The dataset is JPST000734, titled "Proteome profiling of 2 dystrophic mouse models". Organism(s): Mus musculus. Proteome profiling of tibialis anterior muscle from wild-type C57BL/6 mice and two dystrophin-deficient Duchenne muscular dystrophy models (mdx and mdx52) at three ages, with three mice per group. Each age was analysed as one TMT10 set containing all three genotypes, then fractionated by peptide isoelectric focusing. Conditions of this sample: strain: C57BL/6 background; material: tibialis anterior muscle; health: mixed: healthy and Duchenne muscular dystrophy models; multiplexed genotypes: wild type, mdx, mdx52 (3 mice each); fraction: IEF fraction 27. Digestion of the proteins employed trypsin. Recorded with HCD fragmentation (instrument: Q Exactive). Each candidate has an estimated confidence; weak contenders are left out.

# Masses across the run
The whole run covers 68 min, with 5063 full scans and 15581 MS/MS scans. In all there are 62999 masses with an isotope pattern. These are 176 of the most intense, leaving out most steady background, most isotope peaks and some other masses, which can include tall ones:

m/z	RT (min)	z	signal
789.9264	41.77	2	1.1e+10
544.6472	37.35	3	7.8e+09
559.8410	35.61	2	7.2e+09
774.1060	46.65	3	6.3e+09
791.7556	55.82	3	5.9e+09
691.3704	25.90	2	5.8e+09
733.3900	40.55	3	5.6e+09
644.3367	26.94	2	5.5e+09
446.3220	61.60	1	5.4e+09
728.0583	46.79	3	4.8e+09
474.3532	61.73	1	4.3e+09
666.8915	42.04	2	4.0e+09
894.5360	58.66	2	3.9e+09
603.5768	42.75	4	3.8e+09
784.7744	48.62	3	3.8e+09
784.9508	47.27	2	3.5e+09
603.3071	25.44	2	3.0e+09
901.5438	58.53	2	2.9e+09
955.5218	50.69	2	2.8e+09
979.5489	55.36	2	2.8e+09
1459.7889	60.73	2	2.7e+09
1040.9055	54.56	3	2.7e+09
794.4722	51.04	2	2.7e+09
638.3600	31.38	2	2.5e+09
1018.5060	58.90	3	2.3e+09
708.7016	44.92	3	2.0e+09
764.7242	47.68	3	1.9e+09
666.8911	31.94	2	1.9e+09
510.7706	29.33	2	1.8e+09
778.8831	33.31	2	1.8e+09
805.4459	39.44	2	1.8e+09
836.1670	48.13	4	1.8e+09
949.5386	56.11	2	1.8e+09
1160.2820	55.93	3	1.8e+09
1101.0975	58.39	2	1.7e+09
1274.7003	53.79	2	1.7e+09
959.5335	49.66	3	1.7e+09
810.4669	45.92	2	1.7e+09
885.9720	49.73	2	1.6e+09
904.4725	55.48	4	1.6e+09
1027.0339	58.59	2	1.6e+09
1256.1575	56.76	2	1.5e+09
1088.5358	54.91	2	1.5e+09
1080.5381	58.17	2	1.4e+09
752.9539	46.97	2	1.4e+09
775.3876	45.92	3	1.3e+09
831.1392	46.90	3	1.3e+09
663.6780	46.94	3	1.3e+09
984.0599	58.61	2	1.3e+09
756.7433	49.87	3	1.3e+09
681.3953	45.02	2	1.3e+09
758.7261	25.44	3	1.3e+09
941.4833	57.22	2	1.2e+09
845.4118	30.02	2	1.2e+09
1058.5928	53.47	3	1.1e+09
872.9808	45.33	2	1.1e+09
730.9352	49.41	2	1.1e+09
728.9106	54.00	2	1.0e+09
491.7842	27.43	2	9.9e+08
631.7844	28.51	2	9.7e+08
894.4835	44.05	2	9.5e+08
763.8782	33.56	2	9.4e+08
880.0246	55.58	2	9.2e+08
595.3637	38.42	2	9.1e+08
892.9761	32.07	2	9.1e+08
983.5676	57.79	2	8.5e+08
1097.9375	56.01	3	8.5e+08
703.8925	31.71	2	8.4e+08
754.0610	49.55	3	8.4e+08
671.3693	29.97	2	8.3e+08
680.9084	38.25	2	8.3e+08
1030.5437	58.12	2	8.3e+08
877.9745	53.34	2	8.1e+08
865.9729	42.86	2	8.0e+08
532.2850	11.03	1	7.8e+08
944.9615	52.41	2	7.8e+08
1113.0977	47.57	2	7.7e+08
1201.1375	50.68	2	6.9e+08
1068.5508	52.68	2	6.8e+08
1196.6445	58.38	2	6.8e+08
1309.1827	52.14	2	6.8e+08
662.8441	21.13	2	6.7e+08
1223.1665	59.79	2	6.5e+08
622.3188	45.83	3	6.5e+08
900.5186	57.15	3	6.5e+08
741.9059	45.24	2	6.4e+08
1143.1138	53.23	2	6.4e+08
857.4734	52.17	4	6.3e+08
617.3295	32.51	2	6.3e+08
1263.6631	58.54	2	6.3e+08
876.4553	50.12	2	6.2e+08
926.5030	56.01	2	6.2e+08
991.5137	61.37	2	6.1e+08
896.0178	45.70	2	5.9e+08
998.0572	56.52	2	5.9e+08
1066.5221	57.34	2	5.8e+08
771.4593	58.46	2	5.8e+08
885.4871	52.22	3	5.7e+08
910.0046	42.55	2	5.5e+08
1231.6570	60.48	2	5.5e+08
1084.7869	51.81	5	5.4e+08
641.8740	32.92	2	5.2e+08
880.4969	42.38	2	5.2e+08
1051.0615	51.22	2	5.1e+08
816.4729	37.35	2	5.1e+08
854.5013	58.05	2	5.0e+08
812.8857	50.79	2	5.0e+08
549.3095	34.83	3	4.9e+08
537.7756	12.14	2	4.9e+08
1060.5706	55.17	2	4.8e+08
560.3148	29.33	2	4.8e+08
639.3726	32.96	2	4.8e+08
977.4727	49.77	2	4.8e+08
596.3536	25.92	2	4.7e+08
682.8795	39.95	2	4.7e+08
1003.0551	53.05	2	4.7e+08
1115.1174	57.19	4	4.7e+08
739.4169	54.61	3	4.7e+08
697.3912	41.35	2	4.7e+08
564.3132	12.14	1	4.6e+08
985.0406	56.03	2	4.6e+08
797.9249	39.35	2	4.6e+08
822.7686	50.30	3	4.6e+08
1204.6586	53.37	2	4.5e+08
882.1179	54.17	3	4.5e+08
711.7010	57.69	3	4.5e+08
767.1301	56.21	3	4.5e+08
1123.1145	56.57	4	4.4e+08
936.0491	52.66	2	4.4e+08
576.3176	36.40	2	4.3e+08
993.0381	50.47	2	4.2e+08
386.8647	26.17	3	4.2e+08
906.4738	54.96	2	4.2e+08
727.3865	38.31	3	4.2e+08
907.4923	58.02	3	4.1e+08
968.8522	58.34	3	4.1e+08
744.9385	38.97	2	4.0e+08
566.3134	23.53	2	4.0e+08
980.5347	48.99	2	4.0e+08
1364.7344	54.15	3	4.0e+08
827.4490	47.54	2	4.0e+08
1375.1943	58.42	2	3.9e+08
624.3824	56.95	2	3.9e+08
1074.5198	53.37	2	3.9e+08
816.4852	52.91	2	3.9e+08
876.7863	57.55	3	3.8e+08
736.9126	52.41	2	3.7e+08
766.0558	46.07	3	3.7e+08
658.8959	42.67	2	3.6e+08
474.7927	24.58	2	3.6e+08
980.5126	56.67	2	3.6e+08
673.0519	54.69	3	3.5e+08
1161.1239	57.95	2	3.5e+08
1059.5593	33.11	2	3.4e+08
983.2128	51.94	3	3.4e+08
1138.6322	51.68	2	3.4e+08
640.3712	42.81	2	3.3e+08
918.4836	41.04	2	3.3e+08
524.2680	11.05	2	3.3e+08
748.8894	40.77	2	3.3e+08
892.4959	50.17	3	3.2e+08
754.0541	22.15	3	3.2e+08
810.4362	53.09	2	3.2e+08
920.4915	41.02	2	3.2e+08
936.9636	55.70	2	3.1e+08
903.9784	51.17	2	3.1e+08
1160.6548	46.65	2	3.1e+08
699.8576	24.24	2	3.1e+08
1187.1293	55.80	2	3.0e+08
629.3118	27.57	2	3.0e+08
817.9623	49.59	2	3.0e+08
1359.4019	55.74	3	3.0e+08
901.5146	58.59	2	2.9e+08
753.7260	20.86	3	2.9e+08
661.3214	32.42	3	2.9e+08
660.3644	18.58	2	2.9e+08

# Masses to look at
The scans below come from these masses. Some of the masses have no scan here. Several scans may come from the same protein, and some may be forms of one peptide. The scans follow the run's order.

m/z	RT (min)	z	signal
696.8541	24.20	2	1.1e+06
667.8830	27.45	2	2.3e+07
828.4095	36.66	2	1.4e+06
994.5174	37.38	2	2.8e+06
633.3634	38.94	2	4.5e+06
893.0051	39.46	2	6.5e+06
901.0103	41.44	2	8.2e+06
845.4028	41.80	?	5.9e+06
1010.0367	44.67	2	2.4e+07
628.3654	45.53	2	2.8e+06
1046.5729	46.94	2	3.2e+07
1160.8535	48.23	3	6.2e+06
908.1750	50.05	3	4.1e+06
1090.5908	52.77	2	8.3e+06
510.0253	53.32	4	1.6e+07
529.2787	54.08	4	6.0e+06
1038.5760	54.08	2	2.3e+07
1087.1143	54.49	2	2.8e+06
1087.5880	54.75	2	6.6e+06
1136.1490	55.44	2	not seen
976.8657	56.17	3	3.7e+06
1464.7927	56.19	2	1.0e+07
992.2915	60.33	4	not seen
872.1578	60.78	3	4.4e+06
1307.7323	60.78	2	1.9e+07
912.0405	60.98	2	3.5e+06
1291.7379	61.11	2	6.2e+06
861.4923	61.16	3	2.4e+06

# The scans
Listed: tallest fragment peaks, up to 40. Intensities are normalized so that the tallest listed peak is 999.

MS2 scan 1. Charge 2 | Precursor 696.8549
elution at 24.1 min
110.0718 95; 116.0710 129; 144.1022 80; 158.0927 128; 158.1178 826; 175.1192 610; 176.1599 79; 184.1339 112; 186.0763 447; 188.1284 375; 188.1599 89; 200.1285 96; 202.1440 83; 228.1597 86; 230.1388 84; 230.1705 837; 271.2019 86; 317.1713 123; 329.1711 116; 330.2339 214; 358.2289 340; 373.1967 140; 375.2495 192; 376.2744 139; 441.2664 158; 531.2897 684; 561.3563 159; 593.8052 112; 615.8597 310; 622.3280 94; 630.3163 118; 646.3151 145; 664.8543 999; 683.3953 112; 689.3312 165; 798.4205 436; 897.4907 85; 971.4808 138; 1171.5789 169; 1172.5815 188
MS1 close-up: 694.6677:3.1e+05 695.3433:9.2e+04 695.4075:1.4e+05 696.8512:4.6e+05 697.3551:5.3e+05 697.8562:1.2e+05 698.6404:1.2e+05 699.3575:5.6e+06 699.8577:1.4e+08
Candidates:
- [TMT6plex]-QM[Oxidation]LEDVQER (0.99)
From: Conserved oligomeric Golgi complex subunit 3 (Cog3, Q8CI04)
Ion assignments:
664.8543	parent-CH4SO²⁺
230.1705	whole tag
531.2897	y4
175.1192	y1
798.4205	b5-CH4SO
358.2289	b1
330.2339	a1
441.2664	b2-CH4SO
646.3151	y5
971.4808	y8-CH4SO
158.0927	y1-NH3
683.3953	b4-CH4SO
897.4907	b6-CH4SO

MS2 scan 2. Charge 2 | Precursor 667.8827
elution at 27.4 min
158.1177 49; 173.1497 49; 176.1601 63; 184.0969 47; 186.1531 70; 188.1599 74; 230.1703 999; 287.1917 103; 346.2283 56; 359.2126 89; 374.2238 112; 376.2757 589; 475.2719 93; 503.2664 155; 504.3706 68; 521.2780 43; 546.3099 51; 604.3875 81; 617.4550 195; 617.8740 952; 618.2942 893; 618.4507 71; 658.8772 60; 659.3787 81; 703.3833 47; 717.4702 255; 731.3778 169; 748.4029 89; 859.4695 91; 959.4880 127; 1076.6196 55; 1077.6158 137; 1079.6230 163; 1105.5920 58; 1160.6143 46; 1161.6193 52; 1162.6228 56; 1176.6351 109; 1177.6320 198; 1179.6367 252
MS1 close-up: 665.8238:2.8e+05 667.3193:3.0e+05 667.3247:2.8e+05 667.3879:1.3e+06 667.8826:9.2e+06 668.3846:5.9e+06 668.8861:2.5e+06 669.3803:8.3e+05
Candidates:
- [TMT6plex]-GSEDLK[Succinyl]K[TMT6plex] (0.90)
From: Myoglobin (Mb, P04247)
Ion assignments:
230.1703	whole tag
618.2942	b4
376.2757	y1
717.4702	y3
731.3778	b5
503.2664	b3
959.4880	b6
374.2238	b2
287.1917	b1
475.2719	a3
604.3875	y2
659.3787	parent-H2O²⁺+i
658.8772	parent-H2O²⁺
346.2283	a2
703.3833	a5

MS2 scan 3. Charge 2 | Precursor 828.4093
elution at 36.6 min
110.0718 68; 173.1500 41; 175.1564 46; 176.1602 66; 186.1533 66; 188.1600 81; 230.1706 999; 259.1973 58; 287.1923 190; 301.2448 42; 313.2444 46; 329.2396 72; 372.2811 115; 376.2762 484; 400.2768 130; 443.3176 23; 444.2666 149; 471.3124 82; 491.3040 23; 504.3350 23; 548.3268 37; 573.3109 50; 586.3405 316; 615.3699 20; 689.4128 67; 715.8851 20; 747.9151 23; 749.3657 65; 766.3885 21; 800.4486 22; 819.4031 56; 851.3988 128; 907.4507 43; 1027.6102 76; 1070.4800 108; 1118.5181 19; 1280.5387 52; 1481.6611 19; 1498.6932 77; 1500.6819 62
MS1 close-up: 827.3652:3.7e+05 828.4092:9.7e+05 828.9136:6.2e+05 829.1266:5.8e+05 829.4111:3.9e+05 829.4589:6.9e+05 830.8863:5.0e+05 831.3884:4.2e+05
Candidates:
- [TMT6plex]-GLADSGC[Carbamidomethyl]W[Dioxidation]GDK[TMT6plex] (0.90)
From: Alpha-protein kinase 3 (Alpk3, Q924C5)
Ion assignments:
230.1706	whole tag
376.2762	y1
586.3405	b4
287.1923	b1
400.2768	b2
372.2811	a2
1070.4800	y7
471.3124	b3
749.3657	y4-NH3
259.1973	a1
819.4031	parent-H2O²⁺
1280.5387	b10
548.3268	y3
491.3040	y2
443.3176	a3
766.3885	y4

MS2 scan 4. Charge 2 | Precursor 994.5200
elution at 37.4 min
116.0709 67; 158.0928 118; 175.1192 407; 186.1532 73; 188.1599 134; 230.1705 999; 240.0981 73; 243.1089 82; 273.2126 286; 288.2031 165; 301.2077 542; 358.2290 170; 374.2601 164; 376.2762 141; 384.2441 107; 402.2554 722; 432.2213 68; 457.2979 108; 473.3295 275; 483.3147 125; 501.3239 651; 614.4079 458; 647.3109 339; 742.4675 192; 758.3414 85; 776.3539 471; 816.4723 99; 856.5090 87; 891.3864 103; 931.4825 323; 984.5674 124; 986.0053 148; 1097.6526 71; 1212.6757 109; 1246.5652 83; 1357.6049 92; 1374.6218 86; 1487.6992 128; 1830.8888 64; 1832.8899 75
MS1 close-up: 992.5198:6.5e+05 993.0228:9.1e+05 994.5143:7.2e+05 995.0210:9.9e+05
Candidates:
- [TMT6plex]-ATVLQNQLDESQQER (0.99)
From: Calcium-binding and coiled-coil domain-containing protein 1 (Calcoco1, Q8CGU1)
Ion assignments:
230.1705	whole tag
402.2554	b2
501.3239	b3
301.2077	b1
776.3539	y6
614.4079	b4
175.1192	y1
647.3109	y5
273.2126	a1
473.3295	a3
742.4675	b5
374.2601	a2
986.0053	parent-NH3²⁺
1487.6992	y12
483.3147	b3-H2O
984.5674	b7
158.0928	y1-NH3
1212.6757	b9
384.2441	b2-H2O
891.3864	y7
1357.6049	y11-NH3
856.5090	b6
1374.6218	y11
758.3414	y6-H2O
1246.5652	y10
243.1089	int QN
1097.6526	b8
432.2213	y3

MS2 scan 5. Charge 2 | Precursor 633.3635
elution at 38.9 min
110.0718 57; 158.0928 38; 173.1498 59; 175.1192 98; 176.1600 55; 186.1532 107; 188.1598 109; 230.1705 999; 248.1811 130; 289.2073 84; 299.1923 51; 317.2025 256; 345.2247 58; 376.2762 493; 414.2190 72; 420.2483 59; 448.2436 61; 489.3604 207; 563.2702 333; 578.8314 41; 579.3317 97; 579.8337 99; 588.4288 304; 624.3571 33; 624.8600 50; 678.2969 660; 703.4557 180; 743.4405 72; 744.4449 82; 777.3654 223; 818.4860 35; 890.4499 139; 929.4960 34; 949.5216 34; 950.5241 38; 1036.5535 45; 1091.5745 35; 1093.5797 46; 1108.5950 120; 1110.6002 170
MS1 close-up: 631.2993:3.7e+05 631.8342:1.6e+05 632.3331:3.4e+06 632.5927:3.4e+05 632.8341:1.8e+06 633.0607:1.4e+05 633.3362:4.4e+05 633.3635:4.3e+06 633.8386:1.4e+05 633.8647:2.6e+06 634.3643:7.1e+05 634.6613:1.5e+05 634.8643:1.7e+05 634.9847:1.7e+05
Candidates:
- [TMT6plex]-SMDDVIK[TMT6plex] (0.99)
From: Aldehyde dehydrogenase, cytosolic 1 (Aldh1a7, O35945)
Ion assignments:
230.1705	whole tag
678.2969	b4
376.2762	y1
563.2702	b3
588.4288	y3
317.2025	b1
777.3654	b5
489.3604	y2
703.4557	y4
890.4499	b6
289.2073	a1
448.2436	b2
420.2483	a2
624.8600	parent-H2O²⁺+i
950.5241	y6+i
818.4860	y5
949.5216	y6
624.3571	parent-H2O²⁺

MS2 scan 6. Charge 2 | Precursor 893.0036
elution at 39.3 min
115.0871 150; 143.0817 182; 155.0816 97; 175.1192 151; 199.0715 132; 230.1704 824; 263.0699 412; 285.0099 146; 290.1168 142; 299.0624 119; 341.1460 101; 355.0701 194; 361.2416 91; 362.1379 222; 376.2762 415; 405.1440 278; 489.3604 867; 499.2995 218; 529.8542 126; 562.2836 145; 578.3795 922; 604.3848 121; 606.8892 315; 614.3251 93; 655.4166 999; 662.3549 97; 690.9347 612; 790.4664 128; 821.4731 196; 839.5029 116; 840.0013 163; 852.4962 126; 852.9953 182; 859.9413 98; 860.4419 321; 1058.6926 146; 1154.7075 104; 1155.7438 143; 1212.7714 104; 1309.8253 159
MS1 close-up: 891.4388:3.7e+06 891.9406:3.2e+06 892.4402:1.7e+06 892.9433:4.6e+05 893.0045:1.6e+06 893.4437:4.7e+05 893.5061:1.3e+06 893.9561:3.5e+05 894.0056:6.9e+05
Candidates: unidentified

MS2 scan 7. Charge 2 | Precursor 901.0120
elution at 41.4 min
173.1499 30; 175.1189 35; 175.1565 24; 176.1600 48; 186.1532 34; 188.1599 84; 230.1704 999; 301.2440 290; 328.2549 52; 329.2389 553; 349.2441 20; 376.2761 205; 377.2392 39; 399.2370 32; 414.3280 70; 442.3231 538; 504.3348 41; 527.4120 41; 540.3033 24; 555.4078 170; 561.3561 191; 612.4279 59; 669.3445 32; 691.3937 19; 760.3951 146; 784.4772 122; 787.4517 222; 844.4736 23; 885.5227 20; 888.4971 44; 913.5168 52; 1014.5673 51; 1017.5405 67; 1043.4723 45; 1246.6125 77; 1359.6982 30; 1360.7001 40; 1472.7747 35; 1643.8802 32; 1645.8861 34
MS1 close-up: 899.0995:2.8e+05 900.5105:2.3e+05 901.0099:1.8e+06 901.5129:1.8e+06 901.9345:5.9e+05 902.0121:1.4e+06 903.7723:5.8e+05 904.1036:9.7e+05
Candidates:
- [TMT6plex]-VLIGGDETPEGQK[TMT6plex] (0.99)
From: UDP-glucose 6-dehydrogenase (Ugdh, O70475)
Ion assignments:
230.1704	whole tag
329.2389	b1
442.3231	b2
301.2440	a1
787.4517	y5
376.2761	y1
561.3561	y3
555.4078	b3
784.4772	b6
1246.6125	y10
414.3280	a2
1017.5405	y7
612.4279	b4
913.5168	b7
1014.5673	b8
888.4971	y6
504.3348	y2
527.4120	a3
1360.7001	y11+i
1472.7747	y12
1359.6982	y11
885.5227	a7

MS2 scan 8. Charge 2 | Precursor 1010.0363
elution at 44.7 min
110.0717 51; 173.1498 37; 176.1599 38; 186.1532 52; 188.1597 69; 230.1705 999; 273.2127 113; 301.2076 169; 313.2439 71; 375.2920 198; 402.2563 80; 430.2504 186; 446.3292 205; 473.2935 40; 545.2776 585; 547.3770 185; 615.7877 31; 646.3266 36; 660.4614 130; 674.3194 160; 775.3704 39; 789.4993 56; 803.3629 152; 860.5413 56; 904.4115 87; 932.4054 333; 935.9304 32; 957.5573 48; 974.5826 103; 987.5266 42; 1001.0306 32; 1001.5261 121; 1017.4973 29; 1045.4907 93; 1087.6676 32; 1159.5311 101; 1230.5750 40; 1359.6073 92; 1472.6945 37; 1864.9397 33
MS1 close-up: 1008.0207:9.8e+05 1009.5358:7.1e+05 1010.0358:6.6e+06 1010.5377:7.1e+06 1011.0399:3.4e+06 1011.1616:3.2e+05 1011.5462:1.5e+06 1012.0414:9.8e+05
Candidates: unknown

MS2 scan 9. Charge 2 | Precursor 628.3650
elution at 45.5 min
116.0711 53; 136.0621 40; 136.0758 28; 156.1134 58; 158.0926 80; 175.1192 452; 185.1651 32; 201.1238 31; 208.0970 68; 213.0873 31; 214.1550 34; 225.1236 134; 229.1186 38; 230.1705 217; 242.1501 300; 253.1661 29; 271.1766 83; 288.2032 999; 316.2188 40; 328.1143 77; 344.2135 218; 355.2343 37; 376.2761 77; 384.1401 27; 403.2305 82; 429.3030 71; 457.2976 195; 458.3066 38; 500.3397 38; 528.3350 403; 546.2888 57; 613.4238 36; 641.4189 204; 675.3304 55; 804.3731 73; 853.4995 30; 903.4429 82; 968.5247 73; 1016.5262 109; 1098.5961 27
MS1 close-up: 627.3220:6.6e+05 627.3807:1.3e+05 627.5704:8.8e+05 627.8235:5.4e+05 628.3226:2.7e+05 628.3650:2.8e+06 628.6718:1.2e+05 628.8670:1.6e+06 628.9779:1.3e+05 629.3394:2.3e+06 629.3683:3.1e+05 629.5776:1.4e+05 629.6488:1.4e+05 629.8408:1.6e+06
Candidates:
- [TMT6plex]-NLALPDDIR (0.99)
From: Unconventional myosin-X (Myo10, F8VQB6)
Ion assignments:
288.2032	y2
175.1192	y1
528.3350	b3
344.2135	b1
230.1705	whole tag
641.4189	b4
457.2976	b2
271.1766	y2-NH3
403.2305	y3
158.0926	y1-NH3
328.1143	int PDD
968.5247	b7
429.3030	a2
316.2188	a1
500.3397	a3
229.1186	int DI
613.4238	a4
213.0873	int PD
201.1238	int DI-CO
853.4995	b6

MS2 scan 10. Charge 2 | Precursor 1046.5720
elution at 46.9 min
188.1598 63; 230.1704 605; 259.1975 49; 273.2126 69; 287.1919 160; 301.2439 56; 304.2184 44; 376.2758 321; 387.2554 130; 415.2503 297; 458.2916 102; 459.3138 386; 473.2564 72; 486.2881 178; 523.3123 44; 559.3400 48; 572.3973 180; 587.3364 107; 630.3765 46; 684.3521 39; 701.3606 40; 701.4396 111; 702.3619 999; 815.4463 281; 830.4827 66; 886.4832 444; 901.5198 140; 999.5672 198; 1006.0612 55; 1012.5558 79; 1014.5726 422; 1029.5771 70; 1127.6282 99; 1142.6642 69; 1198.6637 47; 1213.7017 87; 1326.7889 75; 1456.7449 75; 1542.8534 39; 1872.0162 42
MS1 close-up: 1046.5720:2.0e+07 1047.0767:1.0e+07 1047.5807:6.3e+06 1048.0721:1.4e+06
Candidates:
- [TMT6plex]-GQATDIAIQAEEIM[Oxidation]K[TMT6plex] (0.99)
From: ATP-dependent Clp protease proteolytic subunit, mitochondrial (Clpp, O88696)
Ion assignments:
702.3619	b5
230.1704	whole tag
886.4832	b7
1014.5726	parent-CH4SO²⁺
459.3138	y2-CH4SO
376.2758	y1
415.2503	b2
815.4463	b6
999.5672	b8
572.3973	y3-CH4SO
486.2881	b3
287.1919	b1
901.5198	y6-CH4SO
387.2554	a2
701.4396	y4-CH4SO
587.3364	b4
458.2916	a3
1127.6282	b9
1213.7017	y9-CH4SO
1456.7449	b12
1326.7889	y10-CH4SO
1029.5771	y7-CH4SO
1142.6642	y8-CH4SO
830.4827	y5-CH4SO
259.1975	a1
559.3400	a4
1198.6637	b10
523.3123	y2
684.3521	b5-H2O
1542.8534	y12-CH4SO

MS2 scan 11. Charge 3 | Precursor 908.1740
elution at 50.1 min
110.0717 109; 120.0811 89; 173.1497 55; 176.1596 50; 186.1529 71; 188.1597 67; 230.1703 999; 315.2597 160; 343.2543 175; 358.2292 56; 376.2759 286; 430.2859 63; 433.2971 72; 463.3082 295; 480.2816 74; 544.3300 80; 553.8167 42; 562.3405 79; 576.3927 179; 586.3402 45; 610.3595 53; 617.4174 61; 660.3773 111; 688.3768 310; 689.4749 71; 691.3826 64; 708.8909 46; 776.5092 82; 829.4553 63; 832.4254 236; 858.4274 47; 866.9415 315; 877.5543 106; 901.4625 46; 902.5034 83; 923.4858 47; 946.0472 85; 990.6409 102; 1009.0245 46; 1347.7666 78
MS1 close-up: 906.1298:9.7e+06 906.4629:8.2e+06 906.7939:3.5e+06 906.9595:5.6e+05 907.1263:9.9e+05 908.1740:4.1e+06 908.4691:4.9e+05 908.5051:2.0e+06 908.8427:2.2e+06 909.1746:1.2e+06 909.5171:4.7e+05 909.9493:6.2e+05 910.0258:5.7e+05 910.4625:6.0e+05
Candidates:
- [TMT6plex]-ISTEGDK[TMT6plex]AN[Deamidated]NQDLTSLLSK[TMT6plex] (0.98)
From: Protein phosphatase 1 regulatory subunit 3A (Ppp1r3a, Q99MR9)
Ion assignments:
230.1703	whole tag
866.9415	b12²⁺
688.3768	b9²⁺
463.3082	y2
376.2759	y1
832.4254	b6
576.3927	y3
343.2543	b1
315.2597	a1
660.3773	b4
877.5543	y6
990.6409	y7
946.0472	y13²⁺
902.5034	parent-NH3³⁺
776.5092	y5
544.3300	y8-H2O²⁺
1347.7666	y10
689.4749	y4
430.2859	b2
858.4274	b12-NH3²⁺
923.4858	b13²⁺
586.3402	b7-H2O²⁺

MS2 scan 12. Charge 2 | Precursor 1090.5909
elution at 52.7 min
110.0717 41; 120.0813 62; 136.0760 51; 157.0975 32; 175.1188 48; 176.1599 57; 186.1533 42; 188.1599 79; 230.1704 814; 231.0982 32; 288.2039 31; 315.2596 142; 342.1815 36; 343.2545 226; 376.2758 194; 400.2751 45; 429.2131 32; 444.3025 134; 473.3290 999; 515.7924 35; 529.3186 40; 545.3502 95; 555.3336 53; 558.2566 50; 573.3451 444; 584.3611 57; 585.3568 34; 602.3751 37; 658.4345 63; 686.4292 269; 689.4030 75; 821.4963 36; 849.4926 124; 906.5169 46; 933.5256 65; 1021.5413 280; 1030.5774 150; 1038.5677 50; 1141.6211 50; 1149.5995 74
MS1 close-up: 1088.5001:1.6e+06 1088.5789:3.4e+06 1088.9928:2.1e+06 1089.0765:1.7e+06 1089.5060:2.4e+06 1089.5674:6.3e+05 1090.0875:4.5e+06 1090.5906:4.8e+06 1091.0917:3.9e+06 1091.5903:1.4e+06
Candidates:
- [TMT6plex]-LTELYGDQPPFSEPK[TMT6plex] isolated at M+1 (0.99)
From: Ubiquitin conjugation factor E4 B (Ube4b, Q9ES00)
Ion assignments:
473.3290	y2
230.1704	whole tag
573.3451	b3
1021.5413	b7
686.4292	b4
343.2545	b1
376.2758	y1
1030.5774	y7
315.2596	a1
444.3025	b2
849.4926	b5
545.3502	a3
689.4030	y4
1149.5995	b8
933.5256	y6
658.4345	a4
120.0813	F immonium
584.3611	y3-H2O
555.3336	b3-H2O
136.0760	Y immonium
558.2566	int PPFSE
906.5169	b6
602.3751	y3
342.1815	int PPF
821.4963	a5
515.7924	y7²⁺
231.0982	int TE
429.2131	int PPFS

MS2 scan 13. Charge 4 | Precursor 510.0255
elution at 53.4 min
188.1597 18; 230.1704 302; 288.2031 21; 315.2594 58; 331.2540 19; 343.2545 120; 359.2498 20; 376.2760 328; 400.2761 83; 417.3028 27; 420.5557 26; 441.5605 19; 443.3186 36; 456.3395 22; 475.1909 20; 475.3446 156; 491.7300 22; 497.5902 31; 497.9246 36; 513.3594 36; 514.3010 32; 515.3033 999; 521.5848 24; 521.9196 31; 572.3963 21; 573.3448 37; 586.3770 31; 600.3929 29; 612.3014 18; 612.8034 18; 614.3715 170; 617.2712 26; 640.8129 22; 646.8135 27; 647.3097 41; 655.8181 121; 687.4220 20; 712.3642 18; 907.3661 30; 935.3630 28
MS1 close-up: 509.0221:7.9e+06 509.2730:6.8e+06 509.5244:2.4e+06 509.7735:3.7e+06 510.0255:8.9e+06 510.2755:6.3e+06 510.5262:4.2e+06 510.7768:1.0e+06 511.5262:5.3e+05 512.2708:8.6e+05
Candidates:
- [TMT6plex]-LGDVISIQPC[Carbamidomethyl]PDVK[TMT6plex] + a calcium ion in place of two protons (+37.947 Da) (site open) (0.90)
From: Transitional endoplasmic reticulum ATPase (Vcp, Q01853)
Ion assignments:
515.3033	b3
376.2760	y1
230.1704	whole tag
614.3715	b4
475.3446	y2
655.8181	y9²⁺
343.2545	b1
400.2761	b2
315.2594	a1
647.3097	y9-NH3²⁺
586.3770	a4
646.8135	y9-H2O²⁺
491.7300	y6²⁺
359.2498	y1-NH3
612.8034	y8²⁺+i
712.3642	y10²⁺
612.3014	y8²⁺

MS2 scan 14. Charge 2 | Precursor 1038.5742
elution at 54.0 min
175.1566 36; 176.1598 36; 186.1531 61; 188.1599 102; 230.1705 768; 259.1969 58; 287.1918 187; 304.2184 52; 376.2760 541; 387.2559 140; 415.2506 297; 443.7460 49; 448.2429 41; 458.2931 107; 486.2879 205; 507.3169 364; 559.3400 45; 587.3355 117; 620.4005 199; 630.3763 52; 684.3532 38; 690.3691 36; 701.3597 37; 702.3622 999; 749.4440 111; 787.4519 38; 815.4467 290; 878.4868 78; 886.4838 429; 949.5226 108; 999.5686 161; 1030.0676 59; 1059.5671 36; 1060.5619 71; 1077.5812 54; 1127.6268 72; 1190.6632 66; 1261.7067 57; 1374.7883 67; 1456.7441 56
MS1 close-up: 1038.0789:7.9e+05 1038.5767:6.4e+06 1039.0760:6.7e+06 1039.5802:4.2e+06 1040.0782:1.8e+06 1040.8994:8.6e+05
Relative to scan 10, this peptide measures about 16.00 Da lighter. Recurring here: that scan's b4, b5, b6, b7, b8, b9, b12 and y1. Shifted by that mass: that scan's y2 to 507.3169.
Candidates:
- [TMT6plex]-GQATDIAIQAEEIMK[TMT6plex] (0.99)
From: ATP-dependent Clp protease proteolytic subunit, mitochondrial (Clpp, O88696)
Ion assignments:
702.3622	b5
230.1705	whole tag
376.2760	y1
886.4838	b7
507.3169	y2
415.2506	b2
815.4467	b6
486.2879	b3
620.4005	y3
287.1918	b1
999.5686	b8
387.2559	a2
587.3355	b4
749.4440	y4
949.5226	y6
458.2931	a3
878.4868	y5
1127.6268	b9
1060.5619	y7-NH3
1374.7883	y10
1190.6632	y8
1030.0676	parent-NH3²⁺
259.1969	a1
1261.7067	y9
1456.7441	b12
1077.5812	y7
559.3400	a4
684.3532	b5-H2O
787.4519	a6
1059.5671	y7-H2O

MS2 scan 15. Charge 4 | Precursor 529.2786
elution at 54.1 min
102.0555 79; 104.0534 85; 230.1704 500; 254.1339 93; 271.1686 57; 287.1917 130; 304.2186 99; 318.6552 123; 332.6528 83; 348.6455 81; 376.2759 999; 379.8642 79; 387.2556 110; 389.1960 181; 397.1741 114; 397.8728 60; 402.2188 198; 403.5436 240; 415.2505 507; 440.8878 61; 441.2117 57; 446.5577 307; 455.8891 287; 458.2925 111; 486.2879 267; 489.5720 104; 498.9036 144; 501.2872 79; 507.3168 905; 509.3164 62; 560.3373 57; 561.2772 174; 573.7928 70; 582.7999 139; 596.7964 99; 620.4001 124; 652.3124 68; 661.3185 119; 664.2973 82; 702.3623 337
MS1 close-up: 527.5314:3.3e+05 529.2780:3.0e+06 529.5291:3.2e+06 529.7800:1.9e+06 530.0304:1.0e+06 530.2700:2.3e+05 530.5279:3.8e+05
Relative to scan 14, the neutral mass is about 37.95 Da heavier. Shared peaks include scan 14's b1, b2, b3, b5, y1, y2 and y3.
Candidates:
- [TMT6plex]-GQATDIAIQAEEIMK[TMT6plex] + a calcium ion in place of two protons (+37.947 Da) (site open) (0.90)
From: ATP-dependent Clp protease proteolytic subunit, mitochondrial (Clpp, O88696)
Ion assignments:
376.2759	y1
507.3168	y2
415.2505	b2
230.1704	whole tag
702.3623	b5
486.2879	b3
287.1917	b1
620.4001	y3
458.2925	a3
387.2556	a2
104.0534	M immonium
102.0555	E immonium

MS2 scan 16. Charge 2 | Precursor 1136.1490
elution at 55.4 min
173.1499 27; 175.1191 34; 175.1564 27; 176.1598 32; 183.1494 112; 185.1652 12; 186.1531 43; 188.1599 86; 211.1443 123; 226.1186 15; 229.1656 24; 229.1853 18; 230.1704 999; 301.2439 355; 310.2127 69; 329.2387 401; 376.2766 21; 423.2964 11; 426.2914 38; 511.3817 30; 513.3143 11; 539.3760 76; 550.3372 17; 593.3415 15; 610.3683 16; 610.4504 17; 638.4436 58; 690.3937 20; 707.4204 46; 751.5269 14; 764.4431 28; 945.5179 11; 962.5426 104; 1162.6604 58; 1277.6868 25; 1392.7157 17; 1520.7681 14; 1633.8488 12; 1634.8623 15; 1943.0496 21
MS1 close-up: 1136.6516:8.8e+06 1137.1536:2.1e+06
Candidates:
- [TMT6plex]-VPIVIQDDSLPTGPPPQIR (0.99)
From: SUZ RNA-binding domain-containing (Szrd1, Q6NXN1)
Ion assignments:
230.1704	whole tag
329.2387	b1
301.2439	a1
211.1443	int PI
183.1494	int PI-CO
962.5426	y9
539.3760	b3
310.2127	int PIV
1162.6604	y11
638.4436	b4
707.4204	y6
426.2914	b2
175.1191	y1
511.3817	a3
764.4431	y7
1277.6868	y12
1943.0496	y18
690.3937	y6-NH3
1392.7157	y13
610.4504	a4
610.3683	y5
226.1186	int PQ
593.3415	y5-NH3
1634.8623	y15+i
751.5269	b5
1520.7681	y14
1633.8488	y15
945.5179	y9-NH3
513.3143	y4
423.2964	int PIVI

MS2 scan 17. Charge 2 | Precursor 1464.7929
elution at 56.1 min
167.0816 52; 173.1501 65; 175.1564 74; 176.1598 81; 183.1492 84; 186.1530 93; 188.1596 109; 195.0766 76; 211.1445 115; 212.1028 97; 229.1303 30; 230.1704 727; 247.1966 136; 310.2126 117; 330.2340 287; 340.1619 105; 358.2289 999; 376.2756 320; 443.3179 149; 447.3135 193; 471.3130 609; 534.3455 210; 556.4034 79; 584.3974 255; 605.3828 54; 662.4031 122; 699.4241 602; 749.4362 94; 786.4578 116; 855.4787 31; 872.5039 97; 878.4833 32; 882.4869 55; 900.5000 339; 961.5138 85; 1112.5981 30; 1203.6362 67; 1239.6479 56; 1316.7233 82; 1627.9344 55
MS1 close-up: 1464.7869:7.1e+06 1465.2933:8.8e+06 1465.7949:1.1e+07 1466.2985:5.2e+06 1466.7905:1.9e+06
Candidates:
- [TMT6plex]-QLIDSNPNQPLVILEM[Oxidation]ESGASAK[TMT6plex] (0.99)
From: Alanine--tRNA ligase, cytoplasmic (Aars1, Q8BGQ7)
Ion assignments:
358.2289	b1
230.1704	whole tag
471.3130	b2
699.4241	b4
900.5000	b6
376.2756	y1
330.2340	a1
584.3974	b3
534.3455	y3
447.3135	y2
443.3179	a2
662.4031	y5
310.2126	int PLV
786.4578	b5
211.1445	int PL
340.1619	int PNQ
872.5039	a6
212.1028	int NP
749.4362	y6
961.5138	y8-CH4SO
183.1492	int PL-CO
1316.7233	y11-CH4SO
556.4034	a3
1203.6362	y10-CH4SO
1239.6479	b9
882.4869	b6-H2O
605.3828	y4
878.4833	y7

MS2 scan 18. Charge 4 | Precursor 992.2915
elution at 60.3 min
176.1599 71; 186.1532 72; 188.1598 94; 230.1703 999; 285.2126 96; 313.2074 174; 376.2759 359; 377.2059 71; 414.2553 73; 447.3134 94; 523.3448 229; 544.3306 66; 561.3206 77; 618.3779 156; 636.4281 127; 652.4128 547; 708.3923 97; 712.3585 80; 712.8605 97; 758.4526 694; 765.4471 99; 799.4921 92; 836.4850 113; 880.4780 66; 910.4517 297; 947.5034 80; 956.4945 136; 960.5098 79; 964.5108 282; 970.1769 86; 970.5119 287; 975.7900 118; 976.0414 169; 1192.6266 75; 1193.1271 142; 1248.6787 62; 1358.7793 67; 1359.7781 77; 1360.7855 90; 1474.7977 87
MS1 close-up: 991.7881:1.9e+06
Candidates:
- [TMT6plex]-M[Oxidation]TFFSDGELVFK[TMT6plex]DIVEDPDK[TMT6plex]FYIFK[TMT6plex] isolated at M+3 (0.90)
From: Sarcalumenin (Srl, Q7TQ48)
Ion assignments:
230.1703	whole tag
758.4526	y8²⁺
652.4128	y6²⁺
376.2759	y1
910.4517	b6-CH4SO
523.3448	y2
636.4281	y3
708.3923	b4-CH4SO
799.4921	y4
561.3206	b3-CH4SO
414.2553	b2-CH4SO
377.2059	b1
880.4780	int PDK[TMT6plex]FY

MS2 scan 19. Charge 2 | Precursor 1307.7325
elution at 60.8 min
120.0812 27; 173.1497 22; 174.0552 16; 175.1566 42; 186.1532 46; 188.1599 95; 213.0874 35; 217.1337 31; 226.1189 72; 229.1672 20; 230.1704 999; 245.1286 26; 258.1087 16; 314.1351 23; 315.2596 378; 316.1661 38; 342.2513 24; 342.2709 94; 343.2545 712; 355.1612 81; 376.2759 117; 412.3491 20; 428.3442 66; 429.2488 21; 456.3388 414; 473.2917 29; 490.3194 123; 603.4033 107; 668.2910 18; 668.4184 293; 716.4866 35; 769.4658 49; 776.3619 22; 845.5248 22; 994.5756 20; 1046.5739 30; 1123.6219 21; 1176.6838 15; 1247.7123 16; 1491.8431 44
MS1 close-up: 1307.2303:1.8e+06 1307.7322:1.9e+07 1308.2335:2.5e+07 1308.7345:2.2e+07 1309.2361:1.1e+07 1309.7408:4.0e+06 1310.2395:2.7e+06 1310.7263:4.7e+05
Candidates:
- [TMT6plex]-ILPDTPQEPFALW[Dioxidation]EILNK[TMT6plex] (0.90)
From: Collagen alpha-1(XIV) chain (Col14a1, Q80X19)
Ion assignments:
230.1704	whole tag
343.2545	b1
456.3388	b2
315.2596	a1
668.4184	b4
490.3194	y2
376.2759	y1
603.4033	y3
355.1612	int PQE
226.1189	int PQ
428.3442	a2
769.4658	b5
1491.8431	y10
316.1661	int PFA
213.0874	int PD
716.4866	y4
217.1337	int PF-CO
1046.5739	y6-NH3
473.2917	y2-NH3
120.0812	F immonium
245.1286	int PF
314.1351	int PDT
845.5248	y5
776.3619	int PFALW[Dioxidation]E
429.2488	int PFAL
1123.6219	b8
994.5756	b7
668.2910	int PDTPQE
1247.7123	y8
258.1087	int QE
1176.6838	y7

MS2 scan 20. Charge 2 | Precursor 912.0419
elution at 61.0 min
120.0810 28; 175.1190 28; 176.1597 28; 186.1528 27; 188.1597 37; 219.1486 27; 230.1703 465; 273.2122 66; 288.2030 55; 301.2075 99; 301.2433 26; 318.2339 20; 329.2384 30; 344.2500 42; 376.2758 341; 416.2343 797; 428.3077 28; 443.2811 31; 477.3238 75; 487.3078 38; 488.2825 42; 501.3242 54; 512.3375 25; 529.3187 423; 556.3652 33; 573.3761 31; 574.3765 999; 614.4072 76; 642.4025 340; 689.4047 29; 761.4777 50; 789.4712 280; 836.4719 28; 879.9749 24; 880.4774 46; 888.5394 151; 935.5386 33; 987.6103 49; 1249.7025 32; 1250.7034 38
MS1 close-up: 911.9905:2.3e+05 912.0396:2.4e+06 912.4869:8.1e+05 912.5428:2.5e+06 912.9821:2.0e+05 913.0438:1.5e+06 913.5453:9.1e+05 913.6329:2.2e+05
Candidates:
- [TMT6plex]-ADLIFVVFDPTK[TMT6plex] (0.99)
From: Sarcalumenin (Srl, Q7TQ48)
Ion assignments:
574.3765	y3
416.2343	b2
230.1703	whole tag
529.3187	b3
376.2758	y1
642.4025	b4
789.4712	b5
888.5394	b6
301.2075	b1
614.4072	a4
477.3238	y2
273.2122	a1
501.3242	a3
761.4777	a5
987.6103	b7
1250.7034	b9+i
556.3652	y3-H2O
935.5386	y6
1249.7025	b9
689.4047	y4
836.4719	y5
120.0810	F immonium

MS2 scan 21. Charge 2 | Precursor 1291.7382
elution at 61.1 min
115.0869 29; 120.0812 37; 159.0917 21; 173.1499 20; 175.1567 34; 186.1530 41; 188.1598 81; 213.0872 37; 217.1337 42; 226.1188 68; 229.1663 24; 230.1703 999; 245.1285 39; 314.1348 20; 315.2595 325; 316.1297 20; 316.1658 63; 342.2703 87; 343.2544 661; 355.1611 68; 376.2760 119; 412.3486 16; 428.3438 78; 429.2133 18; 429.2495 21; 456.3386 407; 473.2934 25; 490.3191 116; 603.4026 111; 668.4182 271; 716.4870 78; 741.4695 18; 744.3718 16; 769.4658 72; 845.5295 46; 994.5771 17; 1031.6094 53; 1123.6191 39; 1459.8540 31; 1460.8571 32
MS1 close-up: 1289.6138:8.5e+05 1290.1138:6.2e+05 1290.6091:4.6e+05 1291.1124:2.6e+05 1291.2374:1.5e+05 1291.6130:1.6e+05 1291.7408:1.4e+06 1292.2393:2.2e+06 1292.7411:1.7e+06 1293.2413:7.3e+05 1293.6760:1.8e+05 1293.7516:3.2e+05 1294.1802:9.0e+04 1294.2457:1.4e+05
Against scan 19, the neutral mass is about 31.99 Da lighter. Recurring here: scan 19's b5, b7, b8, y1, y2, y3, y4 and y5. Shifted by that mass: scan 19's y10 to 1459.8540.
Candidates:
- [TMT6plex]-ILPDTPQEPFALWEILNK[TMT6plex] (0.99)
From: Collagen alpha-1(XIV) chain (Col14a1, Q80X19)
Ion assignments:
230.1703	whole tag
343.2544	b1
456.3386	b2
315.2595	a1
668.4182	b4
376.2760	y1
490.3191	y2
603.4026	y3
428.3438	a2
716.4870	y4
769.4658	b5
226.1188	int PQ
355.1611	int PQE
316.1658	int PFA
1031.6094	y6
845.5295	y5
217.1337	int PF-CO
245.1285	int PF
1123.6191	b8
120.0812	F immonium
213.0872	int PD
1460.8571	y10+i
1459.8540	y10
473.2934	y2-NH3
159.0917	W immonium
429.2495	int PFAL
316.1297	int WE
314.1348	int PDT
429.2133	int LWE
741.4695	a5
994.5771	b7
744.3718	int PFALWE

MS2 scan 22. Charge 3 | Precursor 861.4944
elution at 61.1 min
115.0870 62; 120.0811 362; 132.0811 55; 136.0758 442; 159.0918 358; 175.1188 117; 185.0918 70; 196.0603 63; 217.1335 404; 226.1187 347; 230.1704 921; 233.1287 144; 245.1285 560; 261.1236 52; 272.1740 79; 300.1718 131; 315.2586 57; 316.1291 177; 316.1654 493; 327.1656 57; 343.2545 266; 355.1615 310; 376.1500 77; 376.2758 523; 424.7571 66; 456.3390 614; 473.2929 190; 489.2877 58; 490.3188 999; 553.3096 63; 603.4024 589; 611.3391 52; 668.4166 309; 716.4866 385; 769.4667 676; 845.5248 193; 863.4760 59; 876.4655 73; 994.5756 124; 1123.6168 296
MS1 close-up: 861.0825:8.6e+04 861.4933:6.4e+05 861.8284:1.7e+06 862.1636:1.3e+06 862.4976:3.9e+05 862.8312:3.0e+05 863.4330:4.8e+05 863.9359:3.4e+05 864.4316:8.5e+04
Same neutral mass as scan 21, in a different charge state and at about the same time. The peaks in common include that scan's b5, b7, b8, y1, y2, y3, y4 and y5.
Candidates:
- [TMT6plex]-ILPDTPQEPFALWEILNK[TMT6plex] (0.99)
From: Collagen alpha-1(XIV) chain (Col14a1, Q80X19)
Ion assignments:
490.3188	y2
230.1704	whole tag
769.4667	b5
456.3390	b2
603.4024	y3
245.1285	int PF
376.2758	y1
316.1654	int PFA
217.1335	int PF-CO
716.4866	y4
120.0811	F immonium
159.0918	W immonium
226.1187	int PQ
355.1615	int PQE
668.4166	b4
1123.6168	b8
343.2545	b1
845.5248	y5
473.2929	y2-NH3
316.1291	int WE
300.1718	int LW
994.5756	b7
272.1740	int LW-CO
327.1656	int TPQ
315.2586	a1

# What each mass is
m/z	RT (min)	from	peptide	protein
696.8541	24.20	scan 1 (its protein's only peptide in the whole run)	[TMT6plex]-QM[Oxidation]LEDVQER	Cog3 (rests on one peptide)
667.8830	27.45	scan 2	[TMT6plex]-GSEDLK[Succinyl]K[TMT6plex]	Mb
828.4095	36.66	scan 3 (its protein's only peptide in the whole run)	[TMT6plex]-GLADSGC[Carbamidomethyl]W[Dioxidation]GDK[TMT6plex]	Alpk3 (rests on one peptide)
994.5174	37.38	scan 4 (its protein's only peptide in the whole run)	[TMT6plex]-ATVLQNQLDESQQER	Calcoco1 (rests on one peptide)
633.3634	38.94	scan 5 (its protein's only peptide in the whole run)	[TMT6plex]-SMDDVIK[TMT6plex]	Aldh1a7 (rests on one peptide)
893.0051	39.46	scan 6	unassigned	-
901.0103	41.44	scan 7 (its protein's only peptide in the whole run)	[TMT6plex]-VLIGGDETPEGQK[TMT6plex]	Ugdh (rests on one peptide)
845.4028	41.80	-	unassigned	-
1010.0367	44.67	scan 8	unassigned	-
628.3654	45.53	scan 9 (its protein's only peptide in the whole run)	[TMT6plex]-NLALPDDIR	Myo10 (rests on one peptide)
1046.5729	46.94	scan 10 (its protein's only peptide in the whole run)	[TMT6plex]-GQATDIAIQAEEIM[Oxidation]K[TMT6plex]	Clpp (rests on one peptide)
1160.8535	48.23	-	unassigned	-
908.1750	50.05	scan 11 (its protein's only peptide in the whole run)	[TMT6plex]-ISTEGDK[TMT6plex]AN[Deamidated]NQDLTSLLSK[TMT6plex]	Ppp1r3a (rests on one peptide)
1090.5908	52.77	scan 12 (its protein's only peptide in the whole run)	[TMT6plex]-LTELYGDQPPFSEPK[TMT6plex] isolated at M+1	Ube4b (rests on one peptide)
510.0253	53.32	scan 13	[TMT6plex]-LGDVISIQPC[Carbamidomethyl]PDVK[TMT6plex] with a calcium ion in place of two protons (+37.947 Da); the site is not settled	Vcp
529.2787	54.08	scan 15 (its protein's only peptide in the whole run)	[TMT6plex]-GQATDIAIQAEEIMK[TMT6plex] with a calcium ion in place of two protons (+37.947 Da); the site is not settled	Clpp (rests on one peptide)
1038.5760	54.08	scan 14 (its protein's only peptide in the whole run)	[TMT6plex]-GQATDIAIQAEEIMK[TMT6plex]	Clpp (rests on one peptide)
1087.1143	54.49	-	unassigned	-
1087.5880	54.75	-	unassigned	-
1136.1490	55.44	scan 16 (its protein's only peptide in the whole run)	[TMT6plex]-VPIVIQDDSLPTGPPPQIR	Szrd1 (rests on one peptide)
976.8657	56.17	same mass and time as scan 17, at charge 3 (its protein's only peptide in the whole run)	[TMT6plex]-QLIDSNPNQPLVILEM[Oxidation]ESGASAK[TMT6plex]	Aars1 (rests on one peptide)
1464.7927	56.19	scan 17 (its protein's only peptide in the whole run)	[TMT6plex]-QLIDSNPNQPLVILEM[Oxidation]ESGASAK[TMT6plex]	Aars1 (rests on one peptide)
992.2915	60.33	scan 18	[TMT6plex]-M[Oxidation]TFFSDGELVFK[TMT6plex]DIVEDPDK[TMT6plex]FYIFK[TMT6plex] isolated at M+3	Srl
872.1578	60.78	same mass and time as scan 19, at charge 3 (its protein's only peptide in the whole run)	[TMT6plex]-ILPDTPQEPFALW[Dioxidation]EILNK[TMT6plex]	Col14a1 (rests on one peptide)
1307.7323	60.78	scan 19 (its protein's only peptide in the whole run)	[TMT6plex]-ILPDTPQEPFALW[Dioxidation]EILNK[TMT6plex]	Col14a1 (rests on one peptide)
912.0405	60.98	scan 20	[TMT6plex]-ADLIFVVFDPTK[TMT6plex]	Srl
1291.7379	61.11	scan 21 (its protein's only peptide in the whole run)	[TMT6plex]-ILPDTPQEPFALWEILNK[TMT6plex]	Col14a1 (rests on one peptide)
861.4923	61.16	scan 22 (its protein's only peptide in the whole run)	[TMT6plex]-ILPDTPQEPFALWEILNK[TMT6plex]	Col14a1 (rests on one peptide)

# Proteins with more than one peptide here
- Scans 18 and 20: 2 peptides of Sarcalumenin (Srl, Q7TQ48). These scans cover residues 217-228 and 357-381 of its 472 residues.